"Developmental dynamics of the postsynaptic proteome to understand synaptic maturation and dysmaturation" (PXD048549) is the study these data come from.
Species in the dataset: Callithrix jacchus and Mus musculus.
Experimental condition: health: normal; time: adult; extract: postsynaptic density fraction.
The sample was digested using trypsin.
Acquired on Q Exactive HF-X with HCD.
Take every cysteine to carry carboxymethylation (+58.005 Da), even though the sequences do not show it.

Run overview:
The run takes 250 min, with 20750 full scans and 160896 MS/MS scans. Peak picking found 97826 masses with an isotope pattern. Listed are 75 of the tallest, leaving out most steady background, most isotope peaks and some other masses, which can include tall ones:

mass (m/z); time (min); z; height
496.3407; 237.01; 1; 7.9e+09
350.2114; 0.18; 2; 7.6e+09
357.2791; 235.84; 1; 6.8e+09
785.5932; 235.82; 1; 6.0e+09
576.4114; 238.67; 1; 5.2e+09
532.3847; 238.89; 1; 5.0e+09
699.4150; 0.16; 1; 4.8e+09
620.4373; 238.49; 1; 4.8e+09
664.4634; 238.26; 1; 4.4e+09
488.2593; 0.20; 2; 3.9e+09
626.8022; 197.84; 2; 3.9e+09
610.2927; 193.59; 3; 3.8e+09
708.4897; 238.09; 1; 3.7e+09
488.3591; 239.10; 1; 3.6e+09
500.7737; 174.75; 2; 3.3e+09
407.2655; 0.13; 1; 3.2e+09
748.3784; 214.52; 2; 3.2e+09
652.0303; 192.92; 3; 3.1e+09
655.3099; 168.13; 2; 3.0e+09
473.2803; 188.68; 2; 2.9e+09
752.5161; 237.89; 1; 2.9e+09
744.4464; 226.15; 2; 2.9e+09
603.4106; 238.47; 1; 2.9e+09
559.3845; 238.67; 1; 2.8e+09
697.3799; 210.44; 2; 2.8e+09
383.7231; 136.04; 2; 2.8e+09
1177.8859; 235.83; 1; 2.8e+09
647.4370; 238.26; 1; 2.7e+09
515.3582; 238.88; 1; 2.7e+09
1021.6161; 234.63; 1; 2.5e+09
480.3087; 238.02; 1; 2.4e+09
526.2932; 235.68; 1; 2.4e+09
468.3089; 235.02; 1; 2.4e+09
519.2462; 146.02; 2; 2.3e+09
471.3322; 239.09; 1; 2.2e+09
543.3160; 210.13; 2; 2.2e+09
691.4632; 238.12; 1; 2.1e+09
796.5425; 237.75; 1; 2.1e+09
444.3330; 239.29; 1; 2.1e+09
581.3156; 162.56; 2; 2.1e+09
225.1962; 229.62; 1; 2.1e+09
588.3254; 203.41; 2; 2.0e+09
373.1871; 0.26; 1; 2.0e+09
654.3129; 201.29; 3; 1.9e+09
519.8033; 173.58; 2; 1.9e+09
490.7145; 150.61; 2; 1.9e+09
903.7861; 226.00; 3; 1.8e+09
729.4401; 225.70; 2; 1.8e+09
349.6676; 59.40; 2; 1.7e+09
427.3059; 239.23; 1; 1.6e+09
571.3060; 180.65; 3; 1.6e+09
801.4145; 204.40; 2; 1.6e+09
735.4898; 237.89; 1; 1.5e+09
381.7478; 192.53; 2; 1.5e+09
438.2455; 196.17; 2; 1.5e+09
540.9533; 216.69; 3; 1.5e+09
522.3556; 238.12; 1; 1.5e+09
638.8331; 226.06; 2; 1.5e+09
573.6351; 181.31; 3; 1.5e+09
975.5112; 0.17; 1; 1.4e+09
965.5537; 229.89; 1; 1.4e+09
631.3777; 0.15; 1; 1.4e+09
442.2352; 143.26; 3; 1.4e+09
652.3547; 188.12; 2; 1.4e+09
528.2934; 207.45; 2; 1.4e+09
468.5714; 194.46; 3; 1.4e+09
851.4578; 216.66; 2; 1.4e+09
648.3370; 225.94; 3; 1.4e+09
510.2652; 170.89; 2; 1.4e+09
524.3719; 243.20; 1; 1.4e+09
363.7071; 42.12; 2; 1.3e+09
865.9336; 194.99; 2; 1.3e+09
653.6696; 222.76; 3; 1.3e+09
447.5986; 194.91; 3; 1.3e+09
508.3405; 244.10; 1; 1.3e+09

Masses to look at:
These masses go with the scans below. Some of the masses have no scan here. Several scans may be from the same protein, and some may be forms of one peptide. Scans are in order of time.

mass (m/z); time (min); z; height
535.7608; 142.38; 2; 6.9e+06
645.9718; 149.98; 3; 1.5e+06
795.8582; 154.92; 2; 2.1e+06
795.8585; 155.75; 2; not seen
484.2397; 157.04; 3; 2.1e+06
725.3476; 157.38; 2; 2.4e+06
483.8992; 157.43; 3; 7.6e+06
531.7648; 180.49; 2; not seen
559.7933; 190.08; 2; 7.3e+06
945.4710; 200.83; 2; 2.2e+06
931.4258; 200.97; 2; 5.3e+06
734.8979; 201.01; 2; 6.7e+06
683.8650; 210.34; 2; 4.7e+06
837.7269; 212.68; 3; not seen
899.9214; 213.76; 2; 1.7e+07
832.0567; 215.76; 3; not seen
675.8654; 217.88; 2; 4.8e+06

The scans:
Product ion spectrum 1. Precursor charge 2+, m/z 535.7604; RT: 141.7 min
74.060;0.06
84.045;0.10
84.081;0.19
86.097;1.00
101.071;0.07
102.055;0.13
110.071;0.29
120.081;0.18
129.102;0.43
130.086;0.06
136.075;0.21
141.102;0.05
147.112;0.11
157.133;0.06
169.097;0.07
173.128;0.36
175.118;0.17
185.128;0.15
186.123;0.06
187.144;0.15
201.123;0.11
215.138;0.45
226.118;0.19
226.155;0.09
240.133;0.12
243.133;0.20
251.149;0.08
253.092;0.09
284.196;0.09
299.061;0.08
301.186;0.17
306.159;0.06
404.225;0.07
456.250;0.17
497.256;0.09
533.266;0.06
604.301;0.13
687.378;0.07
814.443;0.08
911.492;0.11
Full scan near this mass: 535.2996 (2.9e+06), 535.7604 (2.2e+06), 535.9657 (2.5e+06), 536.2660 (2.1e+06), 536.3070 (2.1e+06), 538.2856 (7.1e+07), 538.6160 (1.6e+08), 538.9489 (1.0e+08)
What each peak is: [(147.11, "y1"), (301.19, "y3"), (201.12, "b2"), (129.10, "y1-H2O"), (130.09, "y1-NH3"), (186.12, "y2-H2O"), (173.13, "a2"), (84.05, "imm Q-NH3"), (84.08, "imm K-NH3"), (86.10, "imm L/I"), (101.07, "imm Q"), (136.08, "imm Y")]
Plausible peptides: {"SIYDYQPGK": 0.90}
From: Sorbin and SH3 domain containing 1 (SORBS1, F7HVV7)
Probably mixed in: LEPKPQPPLAEAASR (3+), giving y1 175.12, b2 243.13, y4 404.23, y5 533.27, y6 604.30, y8 814.44, y9 911.49

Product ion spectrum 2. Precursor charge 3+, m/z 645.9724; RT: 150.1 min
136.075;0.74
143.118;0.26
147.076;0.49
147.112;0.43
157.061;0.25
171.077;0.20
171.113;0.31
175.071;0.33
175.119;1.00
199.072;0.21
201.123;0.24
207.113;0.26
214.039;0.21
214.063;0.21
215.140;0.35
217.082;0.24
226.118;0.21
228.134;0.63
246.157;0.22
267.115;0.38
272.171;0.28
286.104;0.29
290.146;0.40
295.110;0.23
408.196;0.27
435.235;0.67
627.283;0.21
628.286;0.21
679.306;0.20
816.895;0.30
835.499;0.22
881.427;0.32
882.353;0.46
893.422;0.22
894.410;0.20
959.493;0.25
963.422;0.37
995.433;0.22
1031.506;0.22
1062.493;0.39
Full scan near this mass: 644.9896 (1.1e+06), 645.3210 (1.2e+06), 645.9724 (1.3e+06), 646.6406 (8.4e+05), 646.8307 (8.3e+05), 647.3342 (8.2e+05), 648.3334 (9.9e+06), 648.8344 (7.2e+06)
What each peak is: [(175.12, "y1"), (272.17, "y2"), (435.24, "y3"), (679.31, "y5"), (1031.51, "y9"), (816.90, "y14++"), (881.43, "y15++"), (175.07, "b2"), (157.06, "b2-H2O"), (286.10, "b3-H2O"), (147.08, "a2"), (136.08, "imm Y")]
Plausible peptides: {"SSETSQERPAALEDYPR": 0.90}
From: Sorbin and SH3 domain containing 1 (SORBS1, F7HVV7)

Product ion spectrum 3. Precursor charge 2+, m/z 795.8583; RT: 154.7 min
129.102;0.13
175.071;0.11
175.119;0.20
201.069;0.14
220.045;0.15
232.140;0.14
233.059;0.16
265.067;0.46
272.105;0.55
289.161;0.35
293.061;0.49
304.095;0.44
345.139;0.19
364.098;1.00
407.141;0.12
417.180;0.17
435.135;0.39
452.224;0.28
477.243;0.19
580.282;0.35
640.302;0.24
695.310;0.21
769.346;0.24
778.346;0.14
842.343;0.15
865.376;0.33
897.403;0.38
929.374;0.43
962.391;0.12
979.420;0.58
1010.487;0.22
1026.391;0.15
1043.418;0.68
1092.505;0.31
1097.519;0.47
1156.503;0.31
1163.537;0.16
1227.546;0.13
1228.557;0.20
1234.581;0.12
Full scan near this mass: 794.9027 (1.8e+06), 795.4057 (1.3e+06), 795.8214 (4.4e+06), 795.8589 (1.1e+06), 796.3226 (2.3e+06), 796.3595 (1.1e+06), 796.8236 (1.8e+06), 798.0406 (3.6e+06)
What each peak is: [(175.12, "y1"), (232.14, "y2"), (477.24, "y5"), (640.30, "y6"), (769.35, "y7"), (897.40, "y8"), (1010.49, "y9"), (1097.52, "y10"), (1228.56, "y11"), (175.07, "b2"), (345.14, "b4-H2O")]
Plausible peptides: {"SSSTMSLQEYGTSGR": 0.99}
From: Sorbin and SH3 domain containing 1 (SORBS1, F7HVV7)
Probably mixed in: MCAALNSM[+15.9949]DQYGGR (2+), giving y3 289.16, b2 293.06, b3 364.10, b4 435.14, y4 452.22, y5 580.28, y6 695.31, y7 842.34, y8 929.37, y9 1043.42, y10 1156.50, y11 1227.55

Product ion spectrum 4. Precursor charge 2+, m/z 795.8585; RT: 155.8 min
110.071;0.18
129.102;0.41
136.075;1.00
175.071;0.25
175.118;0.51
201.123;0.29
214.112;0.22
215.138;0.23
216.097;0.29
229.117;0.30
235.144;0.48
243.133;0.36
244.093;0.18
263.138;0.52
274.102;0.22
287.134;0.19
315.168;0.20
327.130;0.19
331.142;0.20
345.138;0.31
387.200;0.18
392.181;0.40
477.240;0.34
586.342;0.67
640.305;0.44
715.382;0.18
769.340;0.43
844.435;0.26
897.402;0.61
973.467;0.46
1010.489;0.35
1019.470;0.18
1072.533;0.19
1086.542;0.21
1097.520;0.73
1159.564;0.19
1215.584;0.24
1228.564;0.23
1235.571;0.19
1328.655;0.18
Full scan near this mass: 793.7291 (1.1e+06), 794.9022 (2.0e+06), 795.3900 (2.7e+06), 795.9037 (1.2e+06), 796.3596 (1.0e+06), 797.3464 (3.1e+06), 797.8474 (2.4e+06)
The same precursor as scan 3. Shared peaks include scan 3's y1, y5, y6, y7, y8, y9, y10 and y11.
What each peak is: [(175.12, "y1"), (477.24, "y5"), (640.31, "y6"), (769.34, "y7"), (897.40, "y8"), (1010.49, "y9"), (1097.52, "y10"), (1228.56, "y11"), (175.07, "b2"), (244.09, "b3-H2O"), (345.14, "b4-H2O"), (201.12, "internal SL"), (136.08, "imm Y")]
Plausible peptides: {"SSSTMSLQEYGTSGR": 0.99}
From: Sorbin and SH3 domain containing 1 (SORBS1, F7HVV7)

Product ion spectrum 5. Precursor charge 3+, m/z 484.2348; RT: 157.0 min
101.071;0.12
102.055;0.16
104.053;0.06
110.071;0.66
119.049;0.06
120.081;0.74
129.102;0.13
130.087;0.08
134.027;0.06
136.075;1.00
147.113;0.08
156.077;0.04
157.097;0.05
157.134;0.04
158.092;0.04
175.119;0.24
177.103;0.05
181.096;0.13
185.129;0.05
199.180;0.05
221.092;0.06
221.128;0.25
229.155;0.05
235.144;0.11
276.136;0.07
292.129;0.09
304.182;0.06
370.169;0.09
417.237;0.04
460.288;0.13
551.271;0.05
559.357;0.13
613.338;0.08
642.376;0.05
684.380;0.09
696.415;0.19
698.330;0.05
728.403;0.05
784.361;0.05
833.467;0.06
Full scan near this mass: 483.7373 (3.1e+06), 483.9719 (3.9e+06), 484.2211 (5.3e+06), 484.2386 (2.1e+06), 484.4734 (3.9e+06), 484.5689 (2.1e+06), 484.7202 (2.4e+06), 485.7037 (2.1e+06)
What each peak is: [(147.11, "y1"), (129.10, "y1-H2O"), (130.09, "y1-NH3"), (221.13, "a2"), (110.07, "imm H"), (120.08, "imm F")]
Plausible peptides: {"TFNTSNALGHVCK with an M+1 precursor": 0.45, "something unlisted": 0.55}
From: Sorbin and SH3 domain containing 1 (SORBS1, F7HVV7), if the peptide is right

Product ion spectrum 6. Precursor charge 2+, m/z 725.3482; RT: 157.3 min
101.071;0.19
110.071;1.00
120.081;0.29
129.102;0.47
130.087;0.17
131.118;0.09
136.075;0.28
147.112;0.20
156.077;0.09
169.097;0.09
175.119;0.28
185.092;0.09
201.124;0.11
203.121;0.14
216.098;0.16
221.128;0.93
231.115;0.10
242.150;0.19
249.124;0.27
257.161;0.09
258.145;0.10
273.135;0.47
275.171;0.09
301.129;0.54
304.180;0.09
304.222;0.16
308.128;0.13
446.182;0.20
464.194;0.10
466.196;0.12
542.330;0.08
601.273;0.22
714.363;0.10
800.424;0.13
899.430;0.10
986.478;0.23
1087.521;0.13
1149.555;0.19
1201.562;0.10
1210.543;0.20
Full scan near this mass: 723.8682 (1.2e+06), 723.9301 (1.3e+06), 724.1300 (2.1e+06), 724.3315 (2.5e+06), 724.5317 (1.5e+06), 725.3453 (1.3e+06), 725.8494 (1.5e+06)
What each peak is: [(147.11, "y1"), (308.13, "y2"), (601.27, "y5"), (714.36, "y6"), (986.48, "y9"), (1087.52, "y10"), (1201.56, "y11"), (249.12, "b2"), (129.10, "y1-H2O"), (130.09, "y1-NH3"), (231.12, "b2-H2O"), (221.13, "a2"), (216.10, "internal NT"), (242.15, "internal ALG"), (110.07, "imm H"), (120.08, "imm F")]
Plausible peptides: {"TFNTSNALGHVCK": 0.90, "HYYWGGSGPGIQK": 0.05}
More than one sequence is compatible with the scan.
From: Sorbin and SH3 domain containing 1 (SORBS1, F7HVV7)

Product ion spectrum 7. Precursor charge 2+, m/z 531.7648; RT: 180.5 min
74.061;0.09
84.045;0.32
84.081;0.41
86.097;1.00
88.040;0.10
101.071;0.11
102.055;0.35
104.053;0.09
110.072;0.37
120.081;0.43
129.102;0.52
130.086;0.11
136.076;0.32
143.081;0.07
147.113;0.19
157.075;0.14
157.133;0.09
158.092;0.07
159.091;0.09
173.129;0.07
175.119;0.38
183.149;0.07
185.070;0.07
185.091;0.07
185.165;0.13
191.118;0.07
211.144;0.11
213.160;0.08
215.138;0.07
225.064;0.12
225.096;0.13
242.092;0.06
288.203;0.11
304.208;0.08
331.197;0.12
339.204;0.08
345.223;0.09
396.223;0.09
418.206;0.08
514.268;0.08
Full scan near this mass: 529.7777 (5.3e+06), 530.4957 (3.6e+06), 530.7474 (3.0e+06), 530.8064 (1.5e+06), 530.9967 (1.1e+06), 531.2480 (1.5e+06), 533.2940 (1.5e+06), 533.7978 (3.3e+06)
What each peak is: [(175.12, "y1"), (158.09, "y1-NH3"), (86.10, "imm L/I"), (88.04, "imm D"), (104.05, "imm M")]
Plausible peptides: {"SMPSLDLSGR": 0.55, "something unlisted": 0.45}
From: Sorbin and SH3 domain containing 1 (SORBS1, F7HVV7), if the peptide is right

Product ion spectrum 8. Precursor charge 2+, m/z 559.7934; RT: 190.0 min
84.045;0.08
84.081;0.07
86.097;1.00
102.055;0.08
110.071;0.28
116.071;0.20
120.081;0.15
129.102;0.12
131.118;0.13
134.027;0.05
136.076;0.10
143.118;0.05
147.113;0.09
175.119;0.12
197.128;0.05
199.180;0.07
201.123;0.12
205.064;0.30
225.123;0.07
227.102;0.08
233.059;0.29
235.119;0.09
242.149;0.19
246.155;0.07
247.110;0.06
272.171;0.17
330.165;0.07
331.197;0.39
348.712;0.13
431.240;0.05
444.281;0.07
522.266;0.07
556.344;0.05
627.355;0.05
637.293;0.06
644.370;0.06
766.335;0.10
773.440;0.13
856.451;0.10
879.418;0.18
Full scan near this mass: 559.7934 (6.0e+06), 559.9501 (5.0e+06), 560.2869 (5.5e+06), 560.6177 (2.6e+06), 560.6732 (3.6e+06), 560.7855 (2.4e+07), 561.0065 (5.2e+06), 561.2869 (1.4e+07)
What each peak is: [(147.11, "y1"), (331.20, "y3"), (444.28, "y4"), (773.44, "y7"), (233.06, "b2"), (129.10, "y1-H2O"), (205.06, "a2"), (201.12, "internal IS"), (330.17, "internal ISE"), (84.05, "imm E-H2O"), (84.08, "imm K-NH3"), (86.10, "imm L/I"), (102.06, "imm E")]
Plausible peptides: {"ACISEILPSK": 0.99}
From: Sorbin and SH3 domain containing 1 (SORBS1, F7HVV7)

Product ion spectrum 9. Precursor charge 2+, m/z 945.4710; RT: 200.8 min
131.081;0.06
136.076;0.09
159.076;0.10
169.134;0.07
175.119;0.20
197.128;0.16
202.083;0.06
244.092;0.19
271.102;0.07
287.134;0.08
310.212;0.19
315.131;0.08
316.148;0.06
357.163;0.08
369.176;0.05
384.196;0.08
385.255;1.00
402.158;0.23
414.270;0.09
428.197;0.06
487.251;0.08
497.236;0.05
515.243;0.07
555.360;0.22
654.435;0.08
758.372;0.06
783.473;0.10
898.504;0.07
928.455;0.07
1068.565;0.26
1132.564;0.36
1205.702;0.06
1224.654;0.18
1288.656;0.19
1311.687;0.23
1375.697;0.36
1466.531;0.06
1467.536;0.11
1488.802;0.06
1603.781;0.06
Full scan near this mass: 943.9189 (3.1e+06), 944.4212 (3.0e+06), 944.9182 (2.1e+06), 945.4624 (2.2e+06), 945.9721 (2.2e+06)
What each peak is: [(175.12, "y1"), (385.26, "y3"), (555.36, "y5"), (654.44, "y6"), (783.47, "y7"), (898.50, "y8"), (1132.56, "y10"), (1288.66, "y12"), (1375.70, "y13"), (1603.78, "y15"), (159.08, "b2"), (287.13, "b3"), (402.16, "b4"), (515.24, "b5"), (758.37, "b8"), (1068.57, "y10-CH4SO"), (1224.65, "y12-CH4SO"), (1311.69, "y13-CH4SO"), (497.24, "b5-H2O"), (131.08, "a2"), (487.25, "a5"), (244.09, "internal QD"), (315.13, "internal AQD"), (316.15, "internal DLS")]
Plausible peptides: {"SAQDLSGVSM[+15.9949]DEVGIPLR": 0.99}
From: Sorbin and SH3 domain containing 1 (SORBS1, F7HVV7)

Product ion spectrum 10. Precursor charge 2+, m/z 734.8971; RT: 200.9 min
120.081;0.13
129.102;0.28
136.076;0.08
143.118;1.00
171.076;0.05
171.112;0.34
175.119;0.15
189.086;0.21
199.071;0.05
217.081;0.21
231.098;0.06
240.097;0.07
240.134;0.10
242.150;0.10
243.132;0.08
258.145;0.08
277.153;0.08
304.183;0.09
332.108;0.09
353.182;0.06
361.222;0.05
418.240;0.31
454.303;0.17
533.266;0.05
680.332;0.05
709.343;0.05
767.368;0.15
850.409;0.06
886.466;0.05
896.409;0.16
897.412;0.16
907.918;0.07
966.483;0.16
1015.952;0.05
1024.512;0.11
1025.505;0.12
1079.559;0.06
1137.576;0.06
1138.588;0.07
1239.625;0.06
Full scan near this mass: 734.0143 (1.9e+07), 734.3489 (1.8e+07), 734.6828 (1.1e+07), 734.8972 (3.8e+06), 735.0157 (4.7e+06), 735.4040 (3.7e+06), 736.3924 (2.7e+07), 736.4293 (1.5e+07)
What each peak is: [(175.12, "y1"), (361.22, "y3"), (709.34, "y7"), (966.48, "y10"), (1079.56, "y11"), (242.15, "b3"), (120.08, "imm F")]
Plausible peptides: {"AGLFLGSISSSSSVR with an M+1 precursor": 0.90}
From: Sorbin and SH3 domain containing 1 (SORBS1, F7HVV7)

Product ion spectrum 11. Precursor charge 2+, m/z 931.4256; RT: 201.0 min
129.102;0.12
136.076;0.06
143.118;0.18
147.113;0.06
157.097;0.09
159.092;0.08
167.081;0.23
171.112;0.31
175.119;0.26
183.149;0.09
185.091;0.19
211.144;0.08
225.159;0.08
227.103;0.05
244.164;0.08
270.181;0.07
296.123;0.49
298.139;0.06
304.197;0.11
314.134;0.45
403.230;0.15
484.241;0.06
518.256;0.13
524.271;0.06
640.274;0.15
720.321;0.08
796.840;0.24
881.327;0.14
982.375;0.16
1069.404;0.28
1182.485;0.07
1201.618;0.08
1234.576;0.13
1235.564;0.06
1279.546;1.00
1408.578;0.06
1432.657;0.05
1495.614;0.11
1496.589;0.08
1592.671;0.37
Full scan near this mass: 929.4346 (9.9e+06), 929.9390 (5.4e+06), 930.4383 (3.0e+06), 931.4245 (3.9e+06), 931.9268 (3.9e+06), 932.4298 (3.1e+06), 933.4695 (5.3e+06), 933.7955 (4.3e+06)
What each peak is: [(175.12, "y1"), (403.23, "y3"), (518.26, "y4"), (720.32, "y6"), (881.33, "y7"), (982.38, "y8"), (1069.40, "y9"), (1182.49, "y10"), (1279.55, "y11"), (640.27, "y11++"), (1408.58, "y12"), (1495.61, "y13"), (1592.67, "y14"), (796.84, "y14++"), (171.11, "b2"), (270.18, "b3"), (143.12, "a2"), (157.10, "internal PS-CO"), (167.08, "internal PS-H2O"), (183.15, "internal PL-CO"), (185.09, "internal PS"), (211.14, "internal PL"), (227.10, "internal EP"), (296.12, "internal PSE-H2O"), (314.13, "internal PSE"), (524.27, "internal PSEPL")]
Plausible peptides: {"GLVPSEPLSTCSDDLDR": 0.99}
From: Sorbin and SH3 domain containing 1 (SORBS1, F7HVV7)

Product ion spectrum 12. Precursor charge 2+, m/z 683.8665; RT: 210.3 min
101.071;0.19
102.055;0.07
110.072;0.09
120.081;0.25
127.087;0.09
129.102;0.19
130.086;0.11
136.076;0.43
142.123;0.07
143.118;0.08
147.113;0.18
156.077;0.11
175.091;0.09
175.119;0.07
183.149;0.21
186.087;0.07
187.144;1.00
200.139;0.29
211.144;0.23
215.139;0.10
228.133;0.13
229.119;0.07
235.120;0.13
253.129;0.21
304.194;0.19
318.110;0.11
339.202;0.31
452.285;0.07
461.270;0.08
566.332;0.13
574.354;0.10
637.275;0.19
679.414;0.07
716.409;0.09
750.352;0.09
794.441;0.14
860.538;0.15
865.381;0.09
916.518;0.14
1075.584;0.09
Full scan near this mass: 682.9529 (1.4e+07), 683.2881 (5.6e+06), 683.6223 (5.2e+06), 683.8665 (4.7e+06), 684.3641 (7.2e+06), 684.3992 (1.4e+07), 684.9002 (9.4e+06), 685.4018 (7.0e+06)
What each peak is: [(175.12, "y1"), (716.41, "y6"), (228.13, "b2"), (200.14, "a2"), (120.08, "imm F"), (136.08, "imm Y")]
Plausible peptides: {"NIYLM[+15.9949]SPLPFR": 0.90}
From: Sorbin and SH3 domain containing 1 (SORBS1, F7HVV7)

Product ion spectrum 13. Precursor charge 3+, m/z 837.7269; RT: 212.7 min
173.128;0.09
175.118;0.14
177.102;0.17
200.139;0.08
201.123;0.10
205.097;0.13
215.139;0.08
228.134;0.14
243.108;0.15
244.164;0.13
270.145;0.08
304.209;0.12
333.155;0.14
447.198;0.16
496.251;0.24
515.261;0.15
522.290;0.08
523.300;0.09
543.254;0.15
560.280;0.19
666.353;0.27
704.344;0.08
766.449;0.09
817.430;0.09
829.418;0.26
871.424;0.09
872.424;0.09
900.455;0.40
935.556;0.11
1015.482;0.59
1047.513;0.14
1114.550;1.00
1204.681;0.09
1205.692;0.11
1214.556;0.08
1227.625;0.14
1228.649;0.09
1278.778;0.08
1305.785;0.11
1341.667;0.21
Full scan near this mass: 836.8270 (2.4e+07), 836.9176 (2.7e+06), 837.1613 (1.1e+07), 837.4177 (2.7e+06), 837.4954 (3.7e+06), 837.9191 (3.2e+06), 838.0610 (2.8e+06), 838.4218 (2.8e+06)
What each peak is: [(704.34, "y6"), (817.43, "y7"), (1047.51, "y9"), (515.26, "y9-H2O++")]
Plausible peptides: {"M[+15.9949]TNLDKDLNLCQTELEADLEK with an M+1 precursor": 0.55, "something unlisted": 0.45}
From: Sorbin and SH3 domain containing 1 (SORBS1, F7HVV7), if the peptide is right

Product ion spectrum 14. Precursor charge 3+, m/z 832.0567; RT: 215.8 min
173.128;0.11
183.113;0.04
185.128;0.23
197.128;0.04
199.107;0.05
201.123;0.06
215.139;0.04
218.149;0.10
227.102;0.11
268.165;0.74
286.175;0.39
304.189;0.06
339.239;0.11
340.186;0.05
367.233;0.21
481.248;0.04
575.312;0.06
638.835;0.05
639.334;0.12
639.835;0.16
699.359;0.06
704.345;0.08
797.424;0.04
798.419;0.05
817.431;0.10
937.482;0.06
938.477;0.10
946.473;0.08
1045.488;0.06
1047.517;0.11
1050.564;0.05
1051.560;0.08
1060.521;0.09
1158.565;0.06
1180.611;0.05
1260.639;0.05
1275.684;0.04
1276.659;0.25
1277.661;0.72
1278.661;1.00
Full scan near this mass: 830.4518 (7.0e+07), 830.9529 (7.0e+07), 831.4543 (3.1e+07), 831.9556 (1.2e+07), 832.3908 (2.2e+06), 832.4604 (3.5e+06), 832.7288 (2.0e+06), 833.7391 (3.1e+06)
What each peak is: [(575.31, "y5"), (704.35, "y6"), (817.43, "y7"), (946.47, "y8"), (1047.52, "y9"), (1045.49, "b9"), (1158.57, "b10")]
Plausible peptides: {"MTNLDKDLNLCQTELEADLEK": 0.90}
From: Sorbin and SH3 domain containing 1 (SORBS1, F7HVV7)

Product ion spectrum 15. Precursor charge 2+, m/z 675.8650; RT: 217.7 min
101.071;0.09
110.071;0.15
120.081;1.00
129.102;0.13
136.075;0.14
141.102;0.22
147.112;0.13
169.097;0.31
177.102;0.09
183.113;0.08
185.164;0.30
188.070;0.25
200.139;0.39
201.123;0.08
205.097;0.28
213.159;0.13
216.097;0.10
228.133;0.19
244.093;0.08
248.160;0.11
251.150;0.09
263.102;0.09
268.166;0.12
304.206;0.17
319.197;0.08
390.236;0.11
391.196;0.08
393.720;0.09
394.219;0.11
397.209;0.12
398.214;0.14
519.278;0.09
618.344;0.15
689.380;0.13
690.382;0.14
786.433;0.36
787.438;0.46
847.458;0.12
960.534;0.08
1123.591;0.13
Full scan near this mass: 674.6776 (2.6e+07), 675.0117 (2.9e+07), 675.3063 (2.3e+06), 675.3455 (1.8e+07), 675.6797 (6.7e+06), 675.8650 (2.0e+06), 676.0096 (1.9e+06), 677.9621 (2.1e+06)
What each peak is: [(960.53, "y8"), (1123.59, "y9"), (228.13, "b2"), (391.20, "b3"), (200.14, "a2"), (120.08, "imm F"), (136.08, "imm Y")]
Plausible peptides: {"NIYLMSPLPFR": 0.90}
From: Sorbin and SH3 domain containing 1 (SORBS1, F7HVV7)
Probably mixed in: LVSQDNFGFDLPAVEAATK (3+), giving y1 147.11, b2 213.16, y2 248.16, y3 319.20, y4 390.24, y5 519.28, y6 618.34, y7 689.38, y8 786.43

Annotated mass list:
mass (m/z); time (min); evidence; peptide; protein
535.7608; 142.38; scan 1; SIYDYQPGK; SORBS1
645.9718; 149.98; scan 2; SSETSQERPAALEDYPR; SORBS1
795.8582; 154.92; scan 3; SSSTMSLQEYGTSGR; SORBS1
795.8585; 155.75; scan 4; SSSTMSLQEYGTSGR; SORBS1
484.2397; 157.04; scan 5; TFNTSNALGHVCK with an M+1 precursor (only a guess); SORBS1, if the peptide is right
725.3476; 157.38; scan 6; TFNTSNALGHVCK; SORBS1
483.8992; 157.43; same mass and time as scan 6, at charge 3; TFNTSNALGHVCK; SORBS1
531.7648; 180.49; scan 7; SMPSLDLSGR (uncertain); SORBS1, if the peptide is right
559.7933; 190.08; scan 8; ACISEILPSK; SORBS1
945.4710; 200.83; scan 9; SAQDLSGVSM[+15.9949]DEVGIPLR; SORBS1
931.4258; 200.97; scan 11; GLVPSEPLSTCSDDLDR; SORBS1
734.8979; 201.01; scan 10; AGLFLGSISSSSSVR with an M+1 precursor; SORBS1
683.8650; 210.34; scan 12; NIYLM[+15.9949]SPLPFR; SORBS1
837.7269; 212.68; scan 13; M[+15.9949]TNLDKDLNLCQTELEADLEK with an M+1 precursor (uncertain); SORBS1, if the peptide is right
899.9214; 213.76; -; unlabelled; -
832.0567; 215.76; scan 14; MTNLDKDLNLCQTELEADLEK; SORBS1
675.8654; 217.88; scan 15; NIYLMSPLPFR; SORBS1

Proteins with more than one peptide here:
- Scans 1, 2, 3, 4, 6, 8, 9, 10, 11, 12, 14 and 15: 10 peptides of Sorbin and SH3 domain containing 1 (SORBS1, F7HVV7). These scans cover residues 373-390, 492-500, 509-529, 637-649, 659-668, 735-749, 775-789, 907-923, 993-1003 and 1064-1080 of its 1737 residues. Scans 5, 7 and 13 may belong here too.